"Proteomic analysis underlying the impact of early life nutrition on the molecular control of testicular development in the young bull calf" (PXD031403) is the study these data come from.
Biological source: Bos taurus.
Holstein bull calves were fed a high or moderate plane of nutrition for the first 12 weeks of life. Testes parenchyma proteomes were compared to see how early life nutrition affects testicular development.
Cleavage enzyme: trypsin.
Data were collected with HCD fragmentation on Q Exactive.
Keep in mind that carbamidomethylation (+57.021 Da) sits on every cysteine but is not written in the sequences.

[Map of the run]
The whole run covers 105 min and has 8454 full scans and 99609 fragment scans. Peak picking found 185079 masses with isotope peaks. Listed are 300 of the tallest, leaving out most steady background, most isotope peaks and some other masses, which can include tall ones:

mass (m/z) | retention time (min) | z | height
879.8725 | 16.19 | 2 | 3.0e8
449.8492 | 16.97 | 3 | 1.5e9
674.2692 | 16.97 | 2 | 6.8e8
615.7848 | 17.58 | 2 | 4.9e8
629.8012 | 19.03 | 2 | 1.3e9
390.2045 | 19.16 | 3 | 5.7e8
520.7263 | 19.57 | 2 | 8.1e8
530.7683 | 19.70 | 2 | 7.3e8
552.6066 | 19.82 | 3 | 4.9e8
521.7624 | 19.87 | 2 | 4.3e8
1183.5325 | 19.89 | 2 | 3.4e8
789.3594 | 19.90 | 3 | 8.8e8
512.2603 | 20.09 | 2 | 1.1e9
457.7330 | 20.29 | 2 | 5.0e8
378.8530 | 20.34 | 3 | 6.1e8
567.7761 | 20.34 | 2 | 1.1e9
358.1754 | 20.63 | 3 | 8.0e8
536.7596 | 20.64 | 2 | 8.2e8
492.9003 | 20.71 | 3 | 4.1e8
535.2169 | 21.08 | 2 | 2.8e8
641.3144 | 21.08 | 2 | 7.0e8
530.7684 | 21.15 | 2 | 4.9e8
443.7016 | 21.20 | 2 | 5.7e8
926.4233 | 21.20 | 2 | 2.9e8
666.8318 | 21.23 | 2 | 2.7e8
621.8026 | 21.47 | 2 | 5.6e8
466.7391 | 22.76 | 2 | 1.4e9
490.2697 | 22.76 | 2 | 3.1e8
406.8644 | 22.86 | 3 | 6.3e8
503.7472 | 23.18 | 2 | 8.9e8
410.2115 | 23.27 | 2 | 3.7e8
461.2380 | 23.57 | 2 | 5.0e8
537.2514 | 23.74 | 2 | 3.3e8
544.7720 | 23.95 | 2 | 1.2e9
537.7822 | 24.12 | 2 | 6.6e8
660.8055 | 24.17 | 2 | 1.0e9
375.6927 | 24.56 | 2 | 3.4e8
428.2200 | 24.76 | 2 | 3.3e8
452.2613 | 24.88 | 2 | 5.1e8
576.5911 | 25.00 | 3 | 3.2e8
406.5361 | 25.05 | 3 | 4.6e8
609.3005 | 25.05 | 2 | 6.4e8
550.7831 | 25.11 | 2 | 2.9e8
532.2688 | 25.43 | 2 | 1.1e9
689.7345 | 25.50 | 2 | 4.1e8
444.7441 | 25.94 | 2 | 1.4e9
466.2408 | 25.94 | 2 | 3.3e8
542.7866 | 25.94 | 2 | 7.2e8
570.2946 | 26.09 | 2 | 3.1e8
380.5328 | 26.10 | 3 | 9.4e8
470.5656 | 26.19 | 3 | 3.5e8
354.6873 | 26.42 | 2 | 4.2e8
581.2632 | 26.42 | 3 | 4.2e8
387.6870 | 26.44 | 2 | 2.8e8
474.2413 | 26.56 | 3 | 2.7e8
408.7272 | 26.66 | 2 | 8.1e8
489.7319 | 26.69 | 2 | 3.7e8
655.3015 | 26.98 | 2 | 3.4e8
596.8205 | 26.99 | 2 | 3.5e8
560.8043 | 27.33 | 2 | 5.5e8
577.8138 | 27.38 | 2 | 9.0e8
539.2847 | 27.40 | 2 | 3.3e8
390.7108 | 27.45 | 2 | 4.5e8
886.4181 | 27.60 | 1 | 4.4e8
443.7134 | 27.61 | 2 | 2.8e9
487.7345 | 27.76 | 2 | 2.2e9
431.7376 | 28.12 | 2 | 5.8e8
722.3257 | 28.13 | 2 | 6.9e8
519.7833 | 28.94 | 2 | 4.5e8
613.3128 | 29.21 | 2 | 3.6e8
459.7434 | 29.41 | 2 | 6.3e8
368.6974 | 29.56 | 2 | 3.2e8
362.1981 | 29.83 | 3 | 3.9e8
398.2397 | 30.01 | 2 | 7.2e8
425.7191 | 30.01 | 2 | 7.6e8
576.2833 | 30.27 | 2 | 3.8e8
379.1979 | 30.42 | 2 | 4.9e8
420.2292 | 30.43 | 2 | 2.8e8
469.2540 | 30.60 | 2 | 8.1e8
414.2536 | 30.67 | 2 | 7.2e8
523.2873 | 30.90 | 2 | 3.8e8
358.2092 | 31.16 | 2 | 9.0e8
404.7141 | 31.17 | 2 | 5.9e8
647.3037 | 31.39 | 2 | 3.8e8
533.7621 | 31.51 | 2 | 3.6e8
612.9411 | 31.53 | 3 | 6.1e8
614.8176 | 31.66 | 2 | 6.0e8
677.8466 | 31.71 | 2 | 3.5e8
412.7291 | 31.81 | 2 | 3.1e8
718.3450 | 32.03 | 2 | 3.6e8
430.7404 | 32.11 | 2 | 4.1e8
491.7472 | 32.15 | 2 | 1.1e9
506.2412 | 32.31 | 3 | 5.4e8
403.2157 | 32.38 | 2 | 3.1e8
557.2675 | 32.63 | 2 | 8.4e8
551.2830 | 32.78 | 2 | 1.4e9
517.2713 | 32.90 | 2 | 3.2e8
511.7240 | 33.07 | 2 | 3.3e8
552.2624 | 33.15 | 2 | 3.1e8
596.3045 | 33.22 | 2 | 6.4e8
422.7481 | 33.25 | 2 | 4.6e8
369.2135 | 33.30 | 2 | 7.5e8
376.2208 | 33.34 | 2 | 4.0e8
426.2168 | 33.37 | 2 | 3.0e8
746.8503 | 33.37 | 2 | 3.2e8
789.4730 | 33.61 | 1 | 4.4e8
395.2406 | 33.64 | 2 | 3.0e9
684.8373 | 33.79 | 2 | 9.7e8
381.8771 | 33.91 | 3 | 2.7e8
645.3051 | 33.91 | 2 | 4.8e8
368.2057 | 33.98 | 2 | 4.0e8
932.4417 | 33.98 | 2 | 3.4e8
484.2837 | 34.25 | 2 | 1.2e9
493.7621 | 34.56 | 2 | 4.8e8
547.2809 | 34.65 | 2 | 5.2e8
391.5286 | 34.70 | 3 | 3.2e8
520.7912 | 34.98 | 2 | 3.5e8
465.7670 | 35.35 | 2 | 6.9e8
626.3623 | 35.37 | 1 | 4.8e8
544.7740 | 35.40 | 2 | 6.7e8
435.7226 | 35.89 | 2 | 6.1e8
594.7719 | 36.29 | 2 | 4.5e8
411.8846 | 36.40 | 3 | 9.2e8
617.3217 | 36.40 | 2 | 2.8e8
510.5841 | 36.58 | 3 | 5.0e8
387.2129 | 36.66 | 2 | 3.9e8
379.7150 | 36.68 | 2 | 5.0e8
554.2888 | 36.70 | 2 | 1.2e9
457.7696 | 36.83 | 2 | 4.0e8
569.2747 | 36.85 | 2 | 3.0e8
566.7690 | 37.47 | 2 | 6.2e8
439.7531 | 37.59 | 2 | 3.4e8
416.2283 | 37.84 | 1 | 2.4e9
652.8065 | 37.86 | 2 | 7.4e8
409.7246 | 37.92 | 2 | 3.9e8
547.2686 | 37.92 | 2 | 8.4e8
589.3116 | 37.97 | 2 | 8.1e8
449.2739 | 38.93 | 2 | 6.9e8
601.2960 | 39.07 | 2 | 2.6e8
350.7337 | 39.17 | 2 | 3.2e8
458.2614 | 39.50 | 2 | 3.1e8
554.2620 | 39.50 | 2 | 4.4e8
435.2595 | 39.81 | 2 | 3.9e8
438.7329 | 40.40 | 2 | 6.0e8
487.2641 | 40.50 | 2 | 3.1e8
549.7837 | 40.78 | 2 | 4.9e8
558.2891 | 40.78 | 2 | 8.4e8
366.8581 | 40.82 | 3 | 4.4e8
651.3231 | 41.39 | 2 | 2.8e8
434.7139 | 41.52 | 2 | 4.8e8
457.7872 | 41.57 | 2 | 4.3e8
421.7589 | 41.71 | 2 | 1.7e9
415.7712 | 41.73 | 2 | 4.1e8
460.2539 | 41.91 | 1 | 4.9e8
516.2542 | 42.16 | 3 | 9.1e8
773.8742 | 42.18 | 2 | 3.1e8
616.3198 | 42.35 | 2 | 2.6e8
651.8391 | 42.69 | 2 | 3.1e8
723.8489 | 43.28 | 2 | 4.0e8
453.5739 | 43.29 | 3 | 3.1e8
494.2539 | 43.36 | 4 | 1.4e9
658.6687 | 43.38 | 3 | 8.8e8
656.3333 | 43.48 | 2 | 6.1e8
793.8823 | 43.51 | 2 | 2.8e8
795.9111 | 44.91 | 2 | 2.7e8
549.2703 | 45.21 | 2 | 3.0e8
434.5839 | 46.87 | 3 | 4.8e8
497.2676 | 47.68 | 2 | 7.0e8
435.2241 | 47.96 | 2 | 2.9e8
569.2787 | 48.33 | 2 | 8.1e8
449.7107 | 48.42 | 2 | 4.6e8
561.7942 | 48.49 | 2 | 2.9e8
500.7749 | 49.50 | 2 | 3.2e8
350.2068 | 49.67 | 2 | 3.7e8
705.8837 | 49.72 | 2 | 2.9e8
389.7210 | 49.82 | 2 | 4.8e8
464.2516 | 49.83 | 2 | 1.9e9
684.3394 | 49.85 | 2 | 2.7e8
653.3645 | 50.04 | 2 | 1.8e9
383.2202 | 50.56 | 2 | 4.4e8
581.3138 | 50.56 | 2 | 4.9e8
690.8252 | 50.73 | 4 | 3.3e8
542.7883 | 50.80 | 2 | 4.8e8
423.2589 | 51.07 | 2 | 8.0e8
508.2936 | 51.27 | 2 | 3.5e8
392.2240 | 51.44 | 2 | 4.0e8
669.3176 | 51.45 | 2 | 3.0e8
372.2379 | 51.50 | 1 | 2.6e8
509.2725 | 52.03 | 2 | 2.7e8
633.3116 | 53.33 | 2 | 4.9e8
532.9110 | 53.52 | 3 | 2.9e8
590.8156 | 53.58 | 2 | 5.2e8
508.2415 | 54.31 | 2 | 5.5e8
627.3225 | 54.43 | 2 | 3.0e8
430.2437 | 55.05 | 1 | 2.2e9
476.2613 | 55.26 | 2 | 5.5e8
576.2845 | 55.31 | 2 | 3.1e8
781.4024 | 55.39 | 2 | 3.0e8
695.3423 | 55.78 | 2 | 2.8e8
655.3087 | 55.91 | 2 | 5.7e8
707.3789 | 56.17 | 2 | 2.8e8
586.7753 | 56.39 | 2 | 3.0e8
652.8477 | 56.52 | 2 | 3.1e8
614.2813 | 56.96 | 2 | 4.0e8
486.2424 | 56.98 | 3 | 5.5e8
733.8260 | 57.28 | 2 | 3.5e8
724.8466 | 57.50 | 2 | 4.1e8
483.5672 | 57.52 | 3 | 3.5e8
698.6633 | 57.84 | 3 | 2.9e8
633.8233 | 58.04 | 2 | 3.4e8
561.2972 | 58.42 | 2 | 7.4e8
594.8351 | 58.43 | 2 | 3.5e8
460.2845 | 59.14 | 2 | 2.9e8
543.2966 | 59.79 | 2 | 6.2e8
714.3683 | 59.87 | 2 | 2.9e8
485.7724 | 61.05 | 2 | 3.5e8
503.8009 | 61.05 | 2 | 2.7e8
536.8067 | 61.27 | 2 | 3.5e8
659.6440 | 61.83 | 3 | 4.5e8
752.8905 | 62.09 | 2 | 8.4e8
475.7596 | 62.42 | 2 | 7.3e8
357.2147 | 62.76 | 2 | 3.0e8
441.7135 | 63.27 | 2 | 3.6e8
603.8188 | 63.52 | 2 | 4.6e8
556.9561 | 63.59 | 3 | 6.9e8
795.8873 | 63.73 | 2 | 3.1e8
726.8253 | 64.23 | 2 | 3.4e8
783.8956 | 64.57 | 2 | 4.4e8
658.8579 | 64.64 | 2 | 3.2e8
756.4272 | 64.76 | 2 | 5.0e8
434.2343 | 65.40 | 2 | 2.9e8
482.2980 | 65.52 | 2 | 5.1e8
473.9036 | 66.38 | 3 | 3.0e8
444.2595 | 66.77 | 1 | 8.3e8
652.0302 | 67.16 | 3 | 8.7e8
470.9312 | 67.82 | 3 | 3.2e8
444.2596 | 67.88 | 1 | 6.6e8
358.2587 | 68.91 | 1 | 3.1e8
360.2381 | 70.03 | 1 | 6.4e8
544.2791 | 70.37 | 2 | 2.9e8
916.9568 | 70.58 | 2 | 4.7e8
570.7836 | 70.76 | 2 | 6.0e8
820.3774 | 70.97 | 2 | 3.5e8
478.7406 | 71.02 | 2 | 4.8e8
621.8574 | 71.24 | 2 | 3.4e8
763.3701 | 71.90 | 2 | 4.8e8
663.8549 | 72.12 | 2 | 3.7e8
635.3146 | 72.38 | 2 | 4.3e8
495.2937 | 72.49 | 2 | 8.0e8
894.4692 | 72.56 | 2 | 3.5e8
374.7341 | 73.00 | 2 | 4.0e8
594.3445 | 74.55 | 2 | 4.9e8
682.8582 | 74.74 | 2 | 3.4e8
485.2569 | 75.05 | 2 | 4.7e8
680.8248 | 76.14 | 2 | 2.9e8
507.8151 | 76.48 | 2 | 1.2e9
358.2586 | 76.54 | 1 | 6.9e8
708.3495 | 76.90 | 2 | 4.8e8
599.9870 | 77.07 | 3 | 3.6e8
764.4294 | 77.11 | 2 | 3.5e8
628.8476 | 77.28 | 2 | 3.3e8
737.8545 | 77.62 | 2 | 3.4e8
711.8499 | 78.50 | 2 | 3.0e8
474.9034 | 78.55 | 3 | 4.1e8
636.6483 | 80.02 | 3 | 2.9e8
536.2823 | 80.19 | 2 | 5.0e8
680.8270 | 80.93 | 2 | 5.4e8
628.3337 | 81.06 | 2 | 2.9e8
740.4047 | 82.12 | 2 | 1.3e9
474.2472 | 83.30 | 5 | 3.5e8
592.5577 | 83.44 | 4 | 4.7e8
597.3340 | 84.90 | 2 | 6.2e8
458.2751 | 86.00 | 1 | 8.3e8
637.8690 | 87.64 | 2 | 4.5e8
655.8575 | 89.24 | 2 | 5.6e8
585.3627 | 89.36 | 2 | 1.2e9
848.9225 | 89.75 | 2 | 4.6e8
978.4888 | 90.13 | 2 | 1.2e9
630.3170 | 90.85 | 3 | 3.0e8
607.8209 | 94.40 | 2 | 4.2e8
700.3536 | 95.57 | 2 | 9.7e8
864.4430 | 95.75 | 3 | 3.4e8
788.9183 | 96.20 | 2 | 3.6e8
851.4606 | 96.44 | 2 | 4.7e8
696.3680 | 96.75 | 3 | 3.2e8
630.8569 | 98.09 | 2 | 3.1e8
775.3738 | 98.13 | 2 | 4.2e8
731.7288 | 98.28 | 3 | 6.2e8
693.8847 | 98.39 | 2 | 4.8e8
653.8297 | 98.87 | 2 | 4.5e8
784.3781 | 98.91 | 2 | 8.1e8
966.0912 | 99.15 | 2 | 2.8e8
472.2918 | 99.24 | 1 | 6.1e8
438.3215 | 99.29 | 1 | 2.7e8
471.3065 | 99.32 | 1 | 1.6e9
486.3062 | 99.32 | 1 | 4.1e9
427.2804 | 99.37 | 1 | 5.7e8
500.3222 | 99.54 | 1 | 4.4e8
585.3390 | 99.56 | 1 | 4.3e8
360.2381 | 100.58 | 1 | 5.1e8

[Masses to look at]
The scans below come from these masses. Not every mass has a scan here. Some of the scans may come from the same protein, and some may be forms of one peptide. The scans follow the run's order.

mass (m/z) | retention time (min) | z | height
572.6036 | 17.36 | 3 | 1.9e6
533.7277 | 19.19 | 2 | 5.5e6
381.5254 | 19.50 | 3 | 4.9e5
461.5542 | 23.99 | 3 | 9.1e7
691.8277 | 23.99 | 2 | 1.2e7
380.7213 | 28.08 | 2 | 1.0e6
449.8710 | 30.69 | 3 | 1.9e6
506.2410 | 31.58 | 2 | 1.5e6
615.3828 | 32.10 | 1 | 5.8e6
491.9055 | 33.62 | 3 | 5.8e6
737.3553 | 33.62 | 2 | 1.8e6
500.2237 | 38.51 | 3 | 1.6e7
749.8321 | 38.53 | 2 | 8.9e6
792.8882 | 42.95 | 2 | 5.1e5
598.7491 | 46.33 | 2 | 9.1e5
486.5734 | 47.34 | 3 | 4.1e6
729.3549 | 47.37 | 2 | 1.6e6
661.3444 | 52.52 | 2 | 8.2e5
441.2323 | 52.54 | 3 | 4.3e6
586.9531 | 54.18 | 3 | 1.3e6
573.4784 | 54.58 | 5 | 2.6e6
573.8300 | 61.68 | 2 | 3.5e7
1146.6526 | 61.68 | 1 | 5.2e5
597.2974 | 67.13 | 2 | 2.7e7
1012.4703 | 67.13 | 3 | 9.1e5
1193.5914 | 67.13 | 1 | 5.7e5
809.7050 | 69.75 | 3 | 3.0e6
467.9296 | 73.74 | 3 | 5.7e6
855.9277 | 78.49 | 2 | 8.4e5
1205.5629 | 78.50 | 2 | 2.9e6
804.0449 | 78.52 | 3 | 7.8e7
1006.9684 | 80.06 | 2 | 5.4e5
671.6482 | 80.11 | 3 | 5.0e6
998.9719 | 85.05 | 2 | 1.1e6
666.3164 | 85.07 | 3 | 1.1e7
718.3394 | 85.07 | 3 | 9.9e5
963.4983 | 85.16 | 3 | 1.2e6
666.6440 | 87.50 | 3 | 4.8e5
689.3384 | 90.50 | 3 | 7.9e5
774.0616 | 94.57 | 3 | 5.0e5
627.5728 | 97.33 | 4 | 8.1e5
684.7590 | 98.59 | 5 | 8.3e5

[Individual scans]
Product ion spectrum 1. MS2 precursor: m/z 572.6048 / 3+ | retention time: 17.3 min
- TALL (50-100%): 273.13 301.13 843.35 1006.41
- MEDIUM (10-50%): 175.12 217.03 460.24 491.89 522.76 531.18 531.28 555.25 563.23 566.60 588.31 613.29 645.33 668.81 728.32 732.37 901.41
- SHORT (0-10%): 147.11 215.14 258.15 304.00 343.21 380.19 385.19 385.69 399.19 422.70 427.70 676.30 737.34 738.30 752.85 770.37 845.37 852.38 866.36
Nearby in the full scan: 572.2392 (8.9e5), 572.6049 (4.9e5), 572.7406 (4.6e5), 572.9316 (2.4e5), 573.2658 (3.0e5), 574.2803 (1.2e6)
Peak labels:
y1 147.11
a2 215.14
y2-H2O 258.15
b3 380.19
b7-H2O 2+ 399.19
y8 2+ 422.70
b8-H2O 2+ 427.70
y4 460.24
y14 3+ 491.89
b11-H2O 2+ 555.25
parent-H2O 3+ 566.60
y13 2+ 668.81
y6 676.30
y14-H2O 2+ 728.32
y14 2+ 737.34
y9 901.41
First choice: ELHNSPHGPASEPSEK
How sure: good
Protein: BTB/POZ domain-containing protein KCTD5 (KCTD5, A5PKG7)

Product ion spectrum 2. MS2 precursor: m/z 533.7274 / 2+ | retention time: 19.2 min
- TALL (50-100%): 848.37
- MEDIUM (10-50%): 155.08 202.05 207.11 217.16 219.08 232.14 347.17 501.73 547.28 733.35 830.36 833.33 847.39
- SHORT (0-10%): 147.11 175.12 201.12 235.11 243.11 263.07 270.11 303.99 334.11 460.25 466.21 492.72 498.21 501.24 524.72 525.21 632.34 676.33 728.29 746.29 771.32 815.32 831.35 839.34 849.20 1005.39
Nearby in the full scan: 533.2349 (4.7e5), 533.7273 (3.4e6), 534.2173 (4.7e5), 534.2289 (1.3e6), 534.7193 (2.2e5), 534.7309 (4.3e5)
Peak labels:
b2-CH4SO 155.08
y1 175.12
int. SL 201.12
b2 219.08
y2 232.14
int. M[+15.9949]N[+0.9840] 263.07
b3-CH4SO 270.11
b3 334.11
y3 347.17
y4 460.25
y9-CH4SO 2+ 466.21
y9 2+ 498.21
parent-CH4SO 2+ 501.73
parent-H2O 2+ 524.72
parent-NH3 2+ 525.21
y5 547.28
y6 676.33
y7 733.35
b8-CH4SO 771.32
y8-H2O 830.36
y8-NH3 831.35
y8 848.37
First choice: AM[+15.9949]N[+0.9840]GESLDGR
How sure: firm
Protein: RNA binding motif protein 3 (RBM3, F6RBQ9)

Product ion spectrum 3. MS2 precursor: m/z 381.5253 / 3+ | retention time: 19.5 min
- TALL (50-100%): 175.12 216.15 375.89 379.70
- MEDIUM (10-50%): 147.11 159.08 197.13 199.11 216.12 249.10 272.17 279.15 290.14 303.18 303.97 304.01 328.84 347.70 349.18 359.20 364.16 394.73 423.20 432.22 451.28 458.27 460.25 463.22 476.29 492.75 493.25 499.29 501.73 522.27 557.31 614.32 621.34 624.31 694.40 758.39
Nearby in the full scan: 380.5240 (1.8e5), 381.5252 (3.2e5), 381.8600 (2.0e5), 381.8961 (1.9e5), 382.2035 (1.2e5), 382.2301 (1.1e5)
Peak labels:
b2 159.08
y1 175.12
y8 3+ 328.84
y6-CH4SO 2+ 347.70
int. PEH 364.16
y6 2+ 379.70
y3 423.20
y4-CH4SO 458.27
y8 2+ 492.75
y4 522.27
y5 621.34
y6-CH4SO 694.40
y6 758.39
First choice: ASPEHVVM[+15.9949]TR
How sure: firm
Protein: Inter-alpha-trypsin inhibitor heavy chain H4 (ITIH4, Q3T052)

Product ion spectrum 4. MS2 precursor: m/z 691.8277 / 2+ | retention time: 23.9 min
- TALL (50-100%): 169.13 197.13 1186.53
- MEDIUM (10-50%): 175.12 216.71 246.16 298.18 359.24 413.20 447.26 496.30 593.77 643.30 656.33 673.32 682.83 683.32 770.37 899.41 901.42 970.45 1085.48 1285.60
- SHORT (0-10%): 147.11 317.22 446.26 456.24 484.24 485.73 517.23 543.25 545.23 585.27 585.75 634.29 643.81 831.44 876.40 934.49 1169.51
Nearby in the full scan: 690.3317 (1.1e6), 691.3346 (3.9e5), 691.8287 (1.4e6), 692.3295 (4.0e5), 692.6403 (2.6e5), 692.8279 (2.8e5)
Peak labels:
a2 169.13
y1 175.12
b2 197.13
y2 246.16
b3 298.18
y3 359.24
b4 413.20
a5 456.24
b5 484.24
y8 2+ 485.73
y4 496.30
y9 2+ 543.25
y10 2+ 593.77
y11 2+ 643.30
y5 656.33
parent-H2O 2+ 682.83
parent-H2O 2+ M+1 683.32
y6 770.37
y7 899.41
y8 970.45
y9 1085.48
y10-NH3 1169.51
y10 1186.53
y11 1285.60
First choice: PVTDAENCHLAR
How sure: firm
Protein: Serotransferrin (TF, Q29443)

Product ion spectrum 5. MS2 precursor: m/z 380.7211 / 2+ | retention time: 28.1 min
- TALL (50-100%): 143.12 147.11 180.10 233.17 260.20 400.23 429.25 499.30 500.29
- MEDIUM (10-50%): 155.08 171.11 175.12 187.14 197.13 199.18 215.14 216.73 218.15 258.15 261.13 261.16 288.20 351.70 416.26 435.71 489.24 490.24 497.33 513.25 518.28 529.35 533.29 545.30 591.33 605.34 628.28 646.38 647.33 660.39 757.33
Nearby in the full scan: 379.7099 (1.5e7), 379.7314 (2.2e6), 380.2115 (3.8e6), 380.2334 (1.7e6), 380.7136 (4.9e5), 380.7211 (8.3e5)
Peak labels:
y1 147.11
a2 233.17
y2-NH3 258.15
b2 261.16
b4 429.25
y5 500.29
First choice: FLAPGQK
How sure: good
Protein: Asparaginyl-tRNA synthetase (NARS2, A5PJC3)

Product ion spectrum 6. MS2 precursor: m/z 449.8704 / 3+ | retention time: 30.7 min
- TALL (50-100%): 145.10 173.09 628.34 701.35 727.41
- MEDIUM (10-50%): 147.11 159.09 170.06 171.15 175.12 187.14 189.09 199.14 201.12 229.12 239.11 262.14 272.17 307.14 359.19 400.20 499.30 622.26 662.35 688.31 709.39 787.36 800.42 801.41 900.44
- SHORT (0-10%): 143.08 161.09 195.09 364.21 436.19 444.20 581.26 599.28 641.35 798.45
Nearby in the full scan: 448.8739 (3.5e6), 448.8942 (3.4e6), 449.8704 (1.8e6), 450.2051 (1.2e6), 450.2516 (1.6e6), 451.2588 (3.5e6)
Peak labels:
y1 147.11
imm. W 159.09
y2 262.14
parent-NH3 3+ 444.20
y10 2+ 581.26
y5 599.28
y7 787.36
y8 900.44
First choice: WCTISTHEAN[+0.9840]K
How sure: fair
Protein: Serotransferrin (TF, Q29443), if the peptide is right

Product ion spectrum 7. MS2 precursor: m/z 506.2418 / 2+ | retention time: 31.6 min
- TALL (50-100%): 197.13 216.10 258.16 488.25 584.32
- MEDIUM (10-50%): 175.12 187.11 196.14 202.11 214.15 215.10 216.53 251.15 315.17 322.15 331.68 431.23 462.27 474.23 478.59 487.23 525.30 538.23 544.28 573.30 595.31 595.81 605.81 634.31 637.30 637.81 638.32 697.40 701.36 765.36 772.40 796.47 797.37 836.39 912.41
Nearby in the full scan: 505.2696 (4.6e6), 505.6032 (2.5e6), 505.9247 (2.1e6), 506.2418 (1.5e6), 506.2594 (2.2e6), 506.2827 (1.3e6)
Peak labels:
y1 175.12
a2 187.11
b2 215.10
y4 462.27
y6 634.31
y7 797.37
y8 912.41
First choice: VDYGDISSR
How sure: good
Protein: Polypeptide N-acetylgalactosaminyltransferase 1 (GALNT1, Q07537)
Probably co-isolated: QISTLHAQVTDM[+15.9949]R/3 at m/z 505.93, with y2 322.15, y4 538.23, y5 637.30, y6 765.36, y7 836.39

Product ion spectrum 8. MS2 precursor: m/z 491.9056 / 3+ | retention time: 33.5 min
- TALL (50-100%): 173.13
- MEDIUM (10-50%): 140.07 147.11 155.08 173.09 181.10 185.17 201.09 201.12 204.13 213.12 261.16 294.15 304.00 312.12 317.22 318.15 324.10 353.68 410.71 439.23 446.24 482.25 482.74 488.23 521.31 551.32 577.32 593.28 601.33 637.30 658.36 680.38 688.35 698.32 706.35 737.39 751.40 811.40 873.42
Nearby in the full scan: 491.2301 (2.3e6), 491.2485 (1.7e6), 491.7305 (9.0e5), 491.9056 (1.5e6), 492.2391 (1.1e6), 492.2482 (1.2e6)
Peak labels:
y1 147.11
a2 173.13
b2 201.12
y2 294.15
y4 488.23
y12 2+ 637.30
y6 688.35
y8 873.42
First choice: SLEEAANASLGHM[+15.9949]K
How sure: good
Protein: Isoaspartyl peptidase/L-asparaginase (ASRGL1, Q32LE5)

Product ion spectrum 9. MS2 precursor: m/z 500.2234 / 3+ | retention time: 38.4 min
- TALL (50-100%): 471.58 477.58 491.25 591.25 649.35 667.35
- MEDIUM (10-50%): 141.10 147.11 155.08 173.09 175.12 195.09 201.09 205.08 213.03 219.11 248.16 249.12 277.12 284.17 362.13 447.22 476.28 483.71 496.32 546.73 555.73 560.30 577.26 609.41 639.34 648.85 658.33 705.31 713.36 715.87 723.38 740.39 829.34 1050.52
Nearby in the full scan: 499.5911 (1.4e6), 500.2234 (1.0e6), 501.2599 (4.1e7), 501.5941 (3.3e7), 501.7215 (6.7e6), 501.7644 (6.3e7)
Peak labels:
b2 195.09
y2 205.08
b9 2+ 483.71
b11-H2O 2+ 546.73
b11 2+ 555.73
b12 2+ 591.25
b14 2+ 705.31
b8 829.34
First choice: HGGYEDAVHSGALDA
How sure: firm
Protein: T-complex protein 1 subunit alpha (TCP1, Q32L40)

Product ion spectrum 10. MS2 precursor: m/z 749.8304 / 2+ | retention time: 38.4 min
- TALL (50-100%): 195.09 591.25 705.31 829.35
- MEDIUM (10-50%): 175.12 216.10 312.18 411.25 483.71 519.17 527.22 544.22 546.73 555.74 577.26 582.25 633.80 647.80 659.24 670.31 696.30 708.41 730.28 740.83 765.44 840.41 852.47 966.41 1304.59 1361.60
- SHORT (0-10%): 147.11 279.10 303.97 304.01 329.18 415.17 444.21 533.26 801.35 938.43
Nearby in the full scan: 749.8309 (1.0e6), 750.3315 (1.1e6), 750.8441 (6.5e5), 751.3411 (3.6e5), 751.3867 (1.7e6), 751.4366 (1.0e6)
The same neutral mass as scan 9, at another charge and at about the same time. Shared peaks include that scan's b2, b8, b9 2+, b11 2+, b12 2+ and b14 2+.
Peak labels:
b2 195.09
int. SGA 216.10
int. SGAL 329.18
b4 415.17
b9 2+ 483.71
b10 2+ 527.22
y6 533.26
b5 544.22
b11-H2O 2+ 546.73
b11 2+ 555.74
b12-H2O 2+ 582.25
b12 2+ 591.25
b13 2+ 647.80
b6 659.24
y7 670.31
b14-H2O 2+ 696.30
b14 2+ 705.31
b7 730.28
parent-H2O 2+ 740.83
b8 829.35
y9 840.41
b9 966.41
y13 1304.59
y14 1361.60
First choice: HGGYEDAVHSGALDA
How sure: firm
Protein: T-complex protein 1 subunit alpha (TCP1, Q32L40)

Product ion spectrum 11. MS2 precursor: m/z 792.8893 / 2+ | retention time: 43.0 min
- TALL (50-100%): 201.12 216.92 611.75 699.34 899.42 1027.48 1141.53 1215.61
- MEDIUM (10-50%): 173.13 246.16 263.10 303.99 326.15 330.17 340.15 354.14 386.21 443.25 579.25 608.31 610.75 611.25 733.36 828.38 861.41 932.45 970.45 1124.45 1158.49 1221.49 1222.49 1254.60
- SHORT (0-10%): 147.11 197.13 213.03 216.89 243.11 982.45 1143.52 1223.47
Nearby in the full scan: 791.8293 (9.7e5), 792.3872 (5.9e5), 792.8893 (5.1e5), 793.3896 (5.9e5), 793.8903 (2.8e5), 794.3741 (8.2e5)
Peak labels:
a2 173.13
b2 201.12
int. NGA 243.11
b3 330.17
y4 386.21
b4 443.25
y7 699.34
y8 828.38
y9 899.42
y10 970.45
y11 1027.48
y12 1141.53
y13 1254.60
First choice: SLELNGAAEPSEGGPR at M+1
How sure: firm
Protein: Striatin-4 (STRN4, A0A3Q1NM68)

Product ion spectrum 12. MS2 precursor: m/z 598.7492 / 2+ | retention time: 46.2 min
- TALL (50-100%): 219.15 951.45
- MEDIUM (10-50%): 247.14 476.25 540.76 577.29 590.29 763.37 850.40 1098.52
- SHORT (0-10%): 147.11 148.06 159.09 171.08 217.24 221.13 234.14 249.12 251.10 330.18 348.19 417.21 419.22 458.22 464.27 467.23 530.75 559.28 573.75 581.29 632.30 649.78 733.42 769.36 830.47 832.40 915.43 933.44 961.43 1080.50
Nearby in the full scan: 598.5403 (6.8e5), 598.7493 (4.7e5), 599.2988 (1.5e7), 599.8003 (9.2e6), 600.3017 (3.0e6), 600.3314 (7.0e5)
Peak labels: none made
First choice: no confident match

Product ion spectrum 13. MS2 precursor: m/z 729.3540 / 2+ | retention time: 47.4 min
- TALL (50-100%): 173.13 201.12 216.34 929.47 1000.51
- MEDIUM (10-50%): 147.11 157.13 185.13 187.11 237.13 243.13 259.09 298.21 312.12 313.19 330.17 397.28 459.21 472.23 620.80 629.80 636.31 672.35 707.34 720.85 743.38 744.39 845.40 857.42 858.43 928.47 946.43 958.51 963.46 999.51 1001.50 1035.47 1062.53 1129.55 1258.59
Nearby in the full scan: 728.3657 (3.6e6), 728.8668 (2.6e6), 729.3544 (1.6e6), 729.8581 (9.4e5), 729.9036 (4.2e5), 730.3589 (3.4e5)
Against scan 8, the neutral mass is about 16.00 Da lighter. The peaks in common include that scan's b2 and y1. Moved by the same mass: scan 8's y4 to 472.23, y6 to 672.35, y8 to 857.42.
Peak labels:
y1 147.11
a2 173.13
b2 201.12
b3 330.17
b4 459.21
y4 472.23
y6 672.35
parent-NH3 2+ 720.85
y7 743.38
y8 857.42
y9 928.47
y10 999.51
First choice: SLEEAANASLGHMK
How sure: firm
Protein: Isoaspartyl peptidase/L-asparaginase (ASRGL1, Q32LE5)

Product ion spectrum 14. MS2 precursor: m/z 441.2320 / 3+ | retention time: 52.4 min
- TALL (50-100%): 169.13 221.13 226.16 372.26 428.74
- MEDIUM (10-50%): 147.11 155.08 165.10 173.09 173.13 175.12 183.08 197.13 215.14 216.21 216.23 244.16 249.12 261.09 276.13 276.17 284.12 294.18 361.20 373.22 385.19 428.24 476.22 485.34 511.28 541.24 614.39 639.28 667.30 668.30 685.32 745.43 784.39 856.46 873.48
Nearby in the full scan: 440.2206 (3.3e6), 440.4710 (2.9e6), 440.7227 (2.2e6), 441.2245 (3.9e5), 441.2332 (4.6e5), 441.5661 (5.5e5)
Peak labels:
y1 147.11
a2 173.09
b2-H2O 183.08
b3-H2O 284.12
y3 372.26
y6 2+ 373.22
y7-H2O 2+ 428.24
y7-NH3 2+ 428.74
y4 485.34
y5 614.39
y6 745.43
y7-NH3 856.46
y7 873.48
First choice: EATFQMELPKK
How sure: firm
Protein: Inter-alpha-trypsin inhibitor heavy chain H4 (ITIH4, Q3T052)

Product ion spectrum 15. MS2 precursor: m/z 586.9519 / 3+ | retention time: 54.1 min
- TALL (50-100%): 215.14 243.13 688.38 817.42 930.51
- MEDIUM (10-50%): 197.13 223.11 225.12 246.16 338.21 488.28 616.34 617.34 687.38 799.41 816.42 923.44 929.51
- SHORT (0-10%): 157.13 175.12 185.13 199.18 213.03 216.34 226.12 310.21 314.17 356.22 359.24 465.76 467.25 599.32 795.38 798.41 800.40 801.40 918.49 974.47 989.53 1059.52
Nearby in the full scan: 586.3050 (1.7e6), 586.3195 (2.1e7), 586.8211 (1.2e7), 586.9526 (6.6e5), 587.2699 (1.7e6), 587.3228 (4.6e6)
Peak labels:
y7 800.40
First choice: DKPDN[+0.9840]FQLFQSPHGK
How sure: speculative
Other candidates: DKPDNFQ[+0.9840]LFQSPHGK (speculative)
The doubt is over which residue is modified.
Protein: Serotransferrin (TF, Q29443), if the peptide is right

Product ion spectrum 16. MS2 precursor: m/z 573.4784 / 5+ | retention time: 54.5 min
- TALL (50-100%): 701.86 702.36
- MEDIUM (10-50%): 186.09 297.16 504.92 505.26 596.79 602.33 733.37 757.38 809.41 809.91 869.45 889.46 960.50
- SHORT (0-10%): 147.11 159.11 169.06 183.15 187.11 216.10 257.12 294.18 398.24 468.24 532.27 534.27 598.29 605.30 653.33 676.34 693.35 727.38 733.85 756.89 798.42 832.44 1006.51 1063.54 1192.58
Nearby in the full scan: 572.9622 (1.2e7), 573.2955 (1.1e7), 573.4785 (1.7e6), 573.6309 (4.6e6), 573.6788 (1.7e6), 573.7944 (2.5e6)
Peak labels:
y1 147.11
y9 2+ 505.26
y10-NH3 2+ 532.27
y11 2+ 598.29
y13 2+ 676.34
y14 2+ 733.85
y10-NH3 1063.54
First choice: YSVLQQHAEANGVDGVDALDTASHTHK
How sure: tentative
Protein: Sortilin (SORT1, A0A3Q1MFM8), if the peptide is right
Probably co-isolated: GQAGVMGFPGPK/2 at m/z 573.29, with b2 186.09, b3 257.12, y4 398.24, y6 602.33, y7 733.37, y8 832.44, y9 889.46, y10 960.50

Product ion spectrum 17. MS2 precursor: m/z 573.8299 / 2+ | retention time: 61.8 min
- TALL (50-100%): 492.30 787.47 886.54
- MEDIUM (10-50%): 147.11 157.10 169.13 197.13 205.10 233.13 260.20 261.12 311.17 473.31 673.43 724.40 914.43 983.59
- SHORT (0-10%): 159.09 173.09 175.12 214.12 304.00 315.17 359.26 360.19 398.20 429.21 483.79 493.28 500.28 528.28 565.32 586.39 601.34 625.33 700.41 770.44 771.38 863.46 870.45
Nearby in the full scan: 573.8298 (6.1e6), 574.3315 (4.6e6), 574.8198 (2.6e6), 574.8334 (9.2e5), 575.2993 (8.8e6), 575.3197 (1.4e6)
Peak labels:
y1 147.11
int. PV-CO 169.13
int. PV 197.13
int. VN 214.12
a2 233.13
y2 260.20
b2 261.12
int. PVN 311.17
int. NSI 315.17
y3 359.26
b3 360.19
int. PVNS 398.20
int. NSIN 429.21
y4 473.31
y9-NH3 2+ 483.79
y9 2+ 492.30
parent-NH3 2+ 565.32
y5 586.39
int. PVNSIN 625.33
y6 673.43
y7-NH3 770.44
y7 787.47
y8 886.54
y9 983.59
First choice: YPVNSINVLK
How sure: firm
Protein: T-complex protein 1 subunit alpha (TCP1, Q32L40)

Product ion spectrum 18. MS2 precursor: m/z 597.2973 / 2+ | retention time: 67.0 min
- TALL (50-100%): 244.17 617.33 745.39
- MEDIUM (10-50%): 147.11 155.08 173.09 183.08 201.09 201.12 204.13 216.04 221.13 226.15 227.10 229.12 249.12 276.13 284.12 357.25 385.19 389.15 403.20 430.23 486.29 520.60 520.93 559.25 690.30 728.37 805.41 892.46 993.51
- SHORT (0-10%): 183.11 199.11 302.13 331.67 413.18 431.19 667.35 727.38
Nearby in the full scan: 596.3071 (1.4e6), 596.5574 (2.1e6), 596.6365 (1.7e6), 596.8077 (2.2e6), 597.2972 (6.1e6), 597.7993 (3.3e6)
Against scan 14, the neutral mass is about 128.09 Da lighter. The peaks in common include scan 14's y1. Shifted by that mass: scan 14's y3 to 244.17 (y2 here), y4 to 357.25 (y3 here), y5 to 486.29 (y4 here), y6 to 617.33 (y5 here), y7 to 745.39 (y6 here).
Peak labels:
y1 147.11
a2 173.09
b2-H2O 183.08
b2 201.09
int. TF-CO 221.13
y2-H2O 226.15
y2 244.17
int. TF 249.12
int. FQ 276.13
b3-H2O 284.12
b3 302.13
y3 357.25
int. QME 389.15
b4-H2O 431.19
y4 486.29
b5-H2O 559.25
y5 617.33
b6-H2O 690.30
y6-H2O 727.38
y6-NH3 728.37
y6 745.39
y7 892.46
y8 993.51
First choice: EATFQMELPK
How sure: firm
Protein: Inter-alpha-trypsin inhibitor heavy chain H4 (ITIH4, Q3T052)

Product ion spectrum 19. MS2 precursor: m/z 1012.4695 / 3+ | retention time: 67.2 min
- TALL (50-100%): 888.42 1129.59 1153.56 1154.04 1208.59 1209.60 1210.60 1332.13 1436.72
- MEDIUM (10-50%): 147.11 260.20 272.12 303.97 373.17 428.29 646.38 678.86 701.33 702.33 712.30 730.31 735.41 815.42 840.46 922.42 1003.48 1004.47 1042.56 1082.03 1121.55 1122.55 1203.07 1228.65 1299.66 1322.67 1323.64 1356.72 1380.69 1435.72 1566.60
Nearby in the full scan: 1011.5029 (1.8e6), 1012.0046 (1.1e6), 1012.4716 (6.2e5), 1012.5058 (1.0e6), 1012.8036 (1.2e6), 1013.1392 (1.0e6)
Peak labels:
y1 147.11
y2 260.20
b3 272.12
b4 373.17
y6 646.38
y14 2+ 678.86
y15 2+ 735.41
y8 840.46
y10 1042.56
y22 2+ 1082.03
y11 1129.59
y24 2+ 1154.04
y12 1228.65
y27 2+ 1332.13
y14 1356.72
b16 1566.60
First choice: VGDTPCVGSGGYADN[+0.9840]DIGAVSTTGHGESILK
How sure: fair
Protein: Isoaspartyl peptidase/L-asparaginase (ASRGL1, Q32LE5), if the peptide is right

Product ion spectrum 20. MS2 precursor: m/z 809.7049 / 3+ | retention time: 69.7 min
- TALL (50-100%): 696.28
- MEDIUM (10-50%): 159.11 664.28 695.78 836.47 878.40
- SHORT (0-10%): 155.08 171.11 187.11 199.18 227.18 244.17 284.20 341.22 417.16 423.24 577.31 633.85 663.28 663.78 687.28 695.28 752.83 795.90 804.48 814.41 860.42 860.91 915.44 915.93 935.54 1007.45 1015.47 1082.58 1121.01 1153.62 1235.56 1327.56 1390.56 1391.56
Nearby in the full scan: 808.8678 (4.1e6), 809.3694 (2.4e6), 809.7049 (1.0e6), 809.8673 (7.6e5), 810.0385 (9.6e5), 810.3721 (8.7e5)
Peak labels: none made
First choice: unidentified

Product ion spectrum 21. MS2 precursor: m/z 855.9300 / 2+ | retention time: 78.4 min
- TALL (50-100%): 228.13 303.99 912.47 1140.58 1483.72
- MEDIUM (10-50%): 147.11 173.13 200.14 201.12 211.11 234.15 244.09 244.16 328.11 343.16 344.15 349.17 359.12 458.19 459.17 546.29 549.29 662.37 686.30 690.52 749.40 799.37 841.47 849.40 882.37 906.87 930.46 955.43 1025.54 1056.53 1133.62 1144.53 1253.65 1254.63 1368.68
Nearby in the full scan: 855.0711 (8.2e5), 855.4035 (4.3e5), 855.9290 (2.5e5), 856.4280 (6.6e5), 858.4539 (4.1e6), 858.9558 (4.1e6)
Peak labels:
y1 147.11
int. SL-CO 173.13
a2 200.14
int. SL 201.12
b2-NH3 211.11
b2 228.13
y2 234.15
int. QN[+0.9840] 244.09
b3 343.16
int. N[+0.9840]DI 344.15
y3 349.17
int. QN[+0.9840]D 359.12
b4 458.19
int. N[+0.9840]DID 459.17
y5 549.29
y6 662.37
b6 686.30
y7 749.40
b7 799.37
y8 912.47
y9 1025.54
y10 1140.58
y11 1253.65
y12 1368.68
y13 1483.72
First choice: VQN[+0.9840]DIDIYSLTVDSK
How sure: firm
Protein: Inter-alpha-trypsin inhibitor heavy chain H4 (ITIH4, Q3T052)

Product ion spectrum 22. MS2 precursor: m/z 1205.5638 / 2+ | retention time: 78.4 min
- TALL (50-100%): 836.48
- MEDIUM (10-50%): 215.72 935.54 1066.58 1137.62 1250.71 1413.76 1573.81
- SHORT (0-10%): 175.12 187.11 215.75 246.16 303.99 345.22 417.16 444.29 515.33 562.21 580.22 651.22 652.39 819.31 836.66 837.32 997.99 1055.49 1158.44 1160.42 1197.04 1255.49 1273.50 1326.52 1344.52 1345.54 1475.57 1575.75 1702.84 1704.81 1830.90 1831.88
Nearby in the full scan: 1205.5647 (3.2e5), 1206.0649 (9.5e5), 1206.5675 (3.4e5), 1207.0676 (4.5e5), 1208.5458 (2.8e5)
Peak labels:
y1 175.12
b2 187.11
y2 246.16
y3 345.22
b4 417.16
y4 444.29
y5 515.33
b5-H2O 562.21
b5 580.22
y6 652.39
b7-H2O 819.31
y8 836.48
b7 837.32
y9 935.54
y10 1066.58
y11 1137.62
b9 1160.42
parent-NH3 2+ 1197.04
y12 1250.71
b10-H2O 1255.49
b10 1273.50
b11-H2O 1326.52
b11 1344.52
y13 1413.76
b12 1475.57
y14 1573.81
y15 1702.84
y16 1830.90
First choice: SVDDYQECYLAMVPSHAVVAR
How sure: firm
Protein: Serotransferrin (TF, Q29443)

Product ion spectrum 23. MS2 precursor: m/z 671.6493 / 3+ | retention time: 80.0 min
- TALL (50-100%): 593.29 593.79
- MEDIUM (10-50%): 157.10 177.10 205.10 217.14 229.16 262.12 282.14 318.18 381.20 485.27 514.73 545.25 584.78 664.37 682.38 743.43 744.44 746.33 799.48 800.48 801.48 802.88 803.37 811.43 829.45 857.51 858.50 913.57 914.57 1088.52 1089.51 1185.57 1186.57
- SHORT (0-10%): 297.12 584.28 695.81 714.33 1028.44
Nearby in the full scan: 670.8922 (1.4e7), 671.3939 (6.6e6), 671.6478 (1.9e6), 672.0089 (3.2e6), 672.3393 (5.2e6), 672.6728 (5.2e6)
Peak labels:
a2 177.10
b2 205.10
b3 262.12
y9 2+ 514.73
y12 2+ 695.81
y13 2+ 746.33
y14 2+ 802.88
First choice: GFGFITFTNPEHASNAM[+15.9949]R
How sure: good
Protein: RNA binding motif protein 3 (RBM3, F6RBQ9)
Probably co-isolated: SPPSVTLFPPSTEELNGNK/3 at m/z 672.01, with b3 282.14, y3 318.18, b7 682.38, b8 829.45, y10 1088.52, y11 1185.57

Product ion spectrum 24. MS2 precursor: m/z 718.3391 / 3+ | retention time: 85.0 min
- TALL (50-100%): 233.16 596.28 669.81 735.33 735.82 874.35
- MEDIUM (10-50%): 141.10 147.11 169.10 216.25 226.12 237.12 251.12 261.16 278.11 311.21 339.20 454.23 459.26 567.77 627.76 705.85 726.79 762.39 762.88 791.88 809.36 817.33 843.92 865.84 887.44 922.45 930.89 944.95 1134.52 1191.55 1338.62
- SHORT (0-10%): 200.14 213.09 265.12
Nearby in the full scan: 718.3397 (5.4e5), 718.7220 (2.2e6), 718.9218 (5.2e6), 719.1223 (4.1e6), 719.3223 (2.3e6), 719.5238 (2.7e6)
Peak labels:
a2 237.12
b2 265.12
y12 2+ 705.85
y13 2+ 762.39
y14 2+ 843.92
y15 2+ 887.44
y16 2+ 944.95
First choice: TYDSYLGDDYVRAMTNLR
How sure: good
Protein: Serotransferrin (TF, Q29443)

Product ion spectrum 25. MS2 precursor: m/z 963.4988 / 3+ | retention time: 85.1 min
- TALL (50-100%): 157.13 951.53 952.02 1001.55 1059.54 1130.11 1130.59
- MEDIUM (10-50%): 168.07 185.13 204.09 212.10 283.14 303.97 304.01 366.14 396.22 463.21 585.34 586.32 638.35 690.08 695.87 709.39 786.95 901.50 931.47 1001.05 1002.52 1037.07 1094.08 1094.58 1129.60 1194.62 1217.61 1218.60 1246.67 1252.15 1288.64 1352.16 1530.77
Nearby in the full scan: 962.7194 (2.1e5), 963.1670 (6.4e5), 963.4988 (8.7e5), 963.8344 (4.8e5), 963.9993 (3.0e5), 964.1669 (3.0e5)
Peak labels: none made
First choice: no peptide assigned

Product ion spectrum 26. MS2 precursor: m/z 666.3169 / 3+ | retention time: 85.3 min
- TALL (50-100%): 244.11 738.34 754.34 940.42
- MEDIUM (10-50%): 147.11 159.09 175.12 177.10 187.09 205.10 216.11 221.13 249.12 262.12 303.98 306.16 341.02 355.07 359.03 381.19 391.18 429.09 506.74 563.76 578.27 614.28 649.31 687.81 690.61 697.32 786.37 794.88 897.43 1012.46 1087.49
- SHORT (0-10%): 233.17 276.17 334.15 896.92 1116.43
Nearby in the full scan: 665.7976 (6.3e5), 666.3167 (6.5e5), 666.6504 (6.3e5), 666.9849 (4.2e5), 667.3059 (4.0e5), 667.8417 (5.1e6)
Compared with scan 23, the neutral mass is about 16.00 Da lighter. The peaks in common include scan 23's b2 and b3. Shifted by that mass, divided by the ion's charge: scan 23's y9 2+ to 506.74, y12 2+ to 687.81, y13 2+ to 738.34, y14 2+ to 794.88.
Peak labels:
y1 175.12
a2 177.10
b2-H2O 187.09
b2 205.10
int. TF-CO 221.13
b3-H2O 244.11
int. TF 249.12
b3 262.12
y2 306.16
b4-H2O 391.18
y9 2+ 506.74
y10 2+ 563.76
y5 578.27
y11 2+ 614.28
y6 649.31
y12 2+ 687.81
y13 2+ 738.34
y7 786.37
y14 2+ 794.88
y16 2+ 896.92
y16 2+ M+1 897.43
y9 1012.46
First choice: GFGFITFTNPEHASNAMR
How sure: firm
Protein: RNA binding motif protein 3 (RBM3, F6RBQ9)

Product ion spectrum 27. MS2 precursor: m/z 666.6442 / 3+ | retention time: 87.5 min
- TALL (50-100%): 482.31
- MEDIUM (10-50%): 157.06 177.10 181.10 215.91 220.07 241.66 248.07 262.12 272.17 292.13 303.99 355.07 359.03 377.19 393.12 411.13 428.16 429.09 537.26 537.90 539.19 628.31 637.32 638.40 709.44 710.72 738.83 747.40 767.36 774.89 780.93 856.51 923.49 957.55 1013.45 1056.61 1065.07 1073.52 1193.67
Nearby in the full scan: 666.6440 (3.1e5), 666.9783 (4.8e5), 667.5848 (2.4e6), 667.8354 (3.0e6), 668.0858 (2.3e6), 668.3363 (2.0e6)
Peak labels:
a2 177.10
b3 262.12
y3 377.19
y13 2+ 738.83
y9 1013.45
First choice: GFGFITFTNPEHASN[+0.9840]AMR
How sure: tentative
Protein: RNA binding motif protein 3 (RBM3, F6RBQ9), if the peptide is right

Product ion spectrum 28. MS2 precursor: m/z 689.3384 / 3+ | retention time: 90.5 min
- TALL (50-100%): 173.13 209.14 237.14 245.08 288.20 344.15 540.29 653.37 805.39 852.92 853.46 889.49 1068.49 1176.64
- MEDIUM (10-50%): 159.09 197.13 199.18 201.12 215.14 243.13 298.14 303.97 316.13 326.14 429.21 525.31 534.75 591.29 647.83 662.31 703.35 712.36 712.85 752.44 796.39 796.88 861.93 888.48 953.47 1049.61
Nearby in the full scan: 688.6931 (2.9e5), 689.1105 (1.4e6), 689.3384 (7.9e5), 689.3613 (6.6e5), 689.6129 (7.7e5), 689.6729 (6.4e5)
Peak labels:
imm. W 159.09
b2 245.08
b3-H2O 326.14
b3 344.15
int. IWE 429.21
y9 2+ 534.75
y10 2+ 591.29
y11 2+ 647.83
y12-H2O 2+ 703.35
y13-H2O 2+ 796.39
y13-NH3 2+ 796.88
y13 2+ 805.39
y14 2+ 861.93
y8 953.47
y9 1068.49
First choice: EDVIWELLN[+0.9840]HAQEHFGK
How sure: tentative
Protein: Serotransferrin (TF, Q29443), if the peptide is right

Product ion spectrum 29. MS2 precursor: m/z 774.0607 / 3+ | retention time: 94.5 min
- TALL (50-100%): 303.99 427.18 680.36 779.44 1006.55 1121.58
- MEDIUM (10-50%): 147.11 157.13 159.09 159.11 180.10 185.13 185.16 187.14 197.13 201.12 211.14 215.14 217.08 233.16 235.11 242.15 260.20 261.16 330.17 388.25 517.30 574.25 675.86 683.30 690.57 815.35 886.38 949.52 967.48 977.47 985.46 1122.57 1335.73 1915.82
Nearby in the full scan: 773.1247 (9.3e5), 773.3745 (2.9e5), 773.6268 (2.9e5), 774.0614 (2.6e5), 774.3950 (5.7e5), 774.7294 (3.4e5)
Peak labels:
y1 147.11
a2 157.13
y3 2+ 159.11
b2 185.13
int. TL-CO 187.14
int. TL-H2O 197.13
int. IS 201.12
int. TL 215.14
int. AGL 242.15
y2 260.20
int. TLD 330.17
y4 388.25
y5 517.30
y6 680.36
b7-NH3 683.30
y7 779.44
b8 815.35
b9 886.38
y9 949.52
b10 985.46
y10 1006.55
y11 1121.58
y13 1335.73
First choice: AISNNEADAVTLDGGLVYEAGLK
How sure: firm
Protein: Serotransferrin (TF, Q29443)

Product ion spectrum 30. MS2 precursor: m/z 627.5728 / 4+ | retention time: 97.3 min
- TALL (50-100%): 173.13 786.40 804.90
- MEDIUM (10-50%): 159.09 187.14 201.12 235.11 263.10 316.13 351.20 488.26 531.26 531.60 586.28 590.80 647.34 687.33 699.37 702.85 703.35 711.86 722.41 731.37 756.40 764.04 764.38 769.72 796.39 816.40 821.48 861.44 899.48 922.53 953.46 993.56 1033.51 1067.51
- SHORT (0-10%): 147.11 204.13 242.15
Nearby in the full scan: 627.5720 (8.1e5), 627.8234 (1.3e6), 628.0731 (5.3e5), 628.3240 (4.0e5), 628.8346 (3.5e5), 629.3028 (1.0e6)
Peak labels:
y1 147.11
imm. W 159.09
a2 173.13
b2 201.12
y2 204.13
int. WE 316.13
y3 351.20
y4 488.26
y10 2+ 590.80
y11 2+ 647.34
b7 687.33
y12-H2O 2+ 702.85
y12-NH3 2+ 703.35
y12 2+ 711.86
y20 3+ 769.72
b8 786.40
y13-NH3 2+ 796.39
y13 2+ 804.90
y7 816.40
y14 2+ 861.44
b9 899.48
y8 953.46
y9 1067.51
First choice: TVGGKEDVIWELLNHAQEHFGK
How sure: firm
Protein: Serotransferrin (TF, Q29443)

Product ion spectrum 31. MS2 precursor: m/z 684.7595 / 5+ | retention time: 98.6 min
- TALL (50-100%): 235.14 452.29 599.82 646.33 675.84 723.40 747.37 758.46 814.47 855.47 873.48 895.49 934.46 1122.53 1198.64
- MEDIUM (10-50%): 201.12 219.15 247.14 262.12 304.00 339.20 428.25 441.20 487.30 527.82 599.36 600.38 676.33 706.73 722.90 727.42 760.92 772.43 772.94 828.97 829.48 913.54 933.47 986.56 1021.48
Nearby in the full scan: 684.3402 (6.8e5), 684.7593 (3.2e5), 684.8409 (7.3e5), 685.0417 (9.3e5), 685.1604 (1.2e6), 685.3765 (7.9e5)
Peak labels:
y13 2+ 722.90
y13 2+ M+1 723.40
y14 2+ 772.43
y14 2+ M+1 772.94
y15 2+ 828.97
y15 2+ M+1 829.48
y23-NH3 2+ 1198.64
First choice: M[+15.9949]LEGPHYYTILDSGGIIVAIEHSSHPINVIK
How sure: tentative
Protein: Sortilin (SORT1, A0A3Q1MFM8), if the peptide is right

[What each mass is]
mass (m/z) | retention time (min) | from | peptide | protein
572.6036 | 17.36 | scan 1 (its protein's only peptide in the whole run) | ELHNSPHGPASEPSEK | KCTD5 (rests on one peptide)
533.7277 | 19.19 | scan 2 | AM[+15.9949]N[+0.9840]GESLDGR | RBM3
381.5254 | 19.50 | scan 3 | ASPEHVVM[+15.9949]TR | ITIH4
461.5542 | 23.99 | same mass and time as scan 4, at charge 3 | PVTDAENCHLAR | TF
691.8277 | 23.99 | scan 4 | PVTDAENCHLAR | TF
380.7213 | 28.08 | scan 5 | FLAPGQK | NARS2
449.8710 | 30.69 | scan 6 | WCTISTHEAN[+0.9840]K (uncertain) | TF, if the peptide is right
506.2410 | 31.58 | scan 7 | VDYGDISSR | GALNT1
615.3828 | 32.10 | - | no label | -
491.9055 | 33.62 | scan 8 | SLEEAANASLGHM[+15.9949]K | ASRGL1
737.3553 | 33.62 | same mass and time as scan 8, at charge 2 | SLEEAANASLGHM[+15.9949]K | ASRGL1
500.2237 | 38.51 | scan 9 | HGGYEDAVHSGALDA | TCP1
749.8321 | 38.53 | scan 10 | HGGYEDAVHSGALDA | TCP1
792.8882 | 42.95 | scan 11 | SLELNGAAEPSEGGPR at M+1 | STRN4
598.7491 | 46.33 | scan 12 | no label | -
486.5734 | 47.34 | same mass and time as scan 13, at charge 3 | SLEEAANASLGHMK | ASRGL1
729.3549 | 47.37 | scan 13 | SLEEAANASLGHMK | ASRGL1
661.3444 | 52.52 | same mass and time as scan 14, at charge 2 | EATFQMELPKK | ITIH4
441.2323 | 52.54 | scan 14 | EATFQMELPKK | ITIH4
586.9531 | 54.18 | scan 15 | DKPDN[+0.9840]FQLFQSPHGK (only a guess) | TF, if the peptide is right
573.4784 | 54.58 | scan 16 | YSVLQQHAEANGVDGVDALDTASHTHK (uncertain) | SORT1, if the peptide is right
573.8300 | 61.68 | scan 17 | YPVNSINVLK | TCP1
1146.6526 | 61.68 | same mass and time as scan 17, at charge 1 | YPVNSINVLK | TCP1
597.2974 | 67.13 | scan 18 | EATFQMELPK | ITIH4
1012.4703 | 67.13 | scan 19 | VGDTPCVGSGGYADN[+0.9840]DIGAVSTTGHGESILK (uncertain) | ASRGL1, if the peptide is right
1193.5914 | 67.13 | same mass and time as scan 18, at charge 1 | EATFQMELPK | ITIH4
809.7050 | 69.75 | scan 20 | no label | -
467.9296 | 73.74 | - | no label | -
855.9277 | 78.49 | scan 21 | VQN[+0.9840]DIDIYSLTVDSK | ITIH4
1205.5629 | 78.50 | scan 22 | SVDDYQECYLAMVPSHAVVAR | TF
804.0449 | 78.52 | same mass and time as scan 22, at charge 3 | SVDDYQECYLAMVPSHAVVAR | TF
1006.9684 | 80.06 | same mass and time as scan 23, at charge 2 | GFGFITFTNPEHASNAM[+15.9949]R | RBM3
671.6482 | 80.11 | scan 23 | GFGFITFTNPEHASNAM[+15.9949]R | RBM3
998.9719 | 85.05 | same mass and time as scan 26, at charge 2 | GFGFITFTNPEHASNAMR | RBM3
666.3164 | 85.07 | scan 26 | GFGFITFTNPEHASNAMR | RBM3
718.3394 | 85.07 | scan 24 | TYDSYLGDDYVRAMTNLR | TF
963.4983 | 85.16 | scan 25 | no label | -
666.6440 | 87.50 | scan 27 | GFGFITFTNPEHASN[+0.9840]AMR (only a guess) | RBM3, if the peptide is right
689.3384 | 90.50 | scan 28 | EDVIWELLN[+0.9840]HAQEHFGK (only a guess) | TF, if the peptide is right
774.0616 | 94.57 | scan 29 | AISNNEADAVTLDGGLVYEAGLK | TF
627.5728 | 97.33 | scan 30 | TVGGKEDVIWELLNHAQEHFGK | TF
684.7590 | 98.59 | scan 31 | M[+15.9949]LEGPHYYTILDSGGIIVAIEHSSHPINVIK (uncertain) | SORT1, if the peptide is right

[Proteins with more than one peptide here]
- Scans 2, 23 and 26: 2 peptides of RNA binding motif protein 3 (RBM3, F6RBQ9). These scans cover residues 48-75 of its 159 residues. Scan 27 may belong here too.
- Scans 3, 14, 18 and 21: 4 peptides of Inter-alpha-trypsin inhibitor heavy chain H4 (ITIH4, Q3T052). These scans cover residues 30-44, 67-77 and 782-791 of its 916 residues.
- Scans 4, 22, 24, 29 and 30: 5 peptides of Serotransferrin (TF, Q29443). These scans cover residues 69-91, 257-299, 596-607 and 671-688 of its 704 residues. Scans 6, 15 and 28 may belong here too.
- Scans 9, 10 and 17: 2 peptides of T-complex protein 1 subunit alpha (TCP1, Q32L40). These scans cover residues 190-199 and 542-556 of its 556 residues.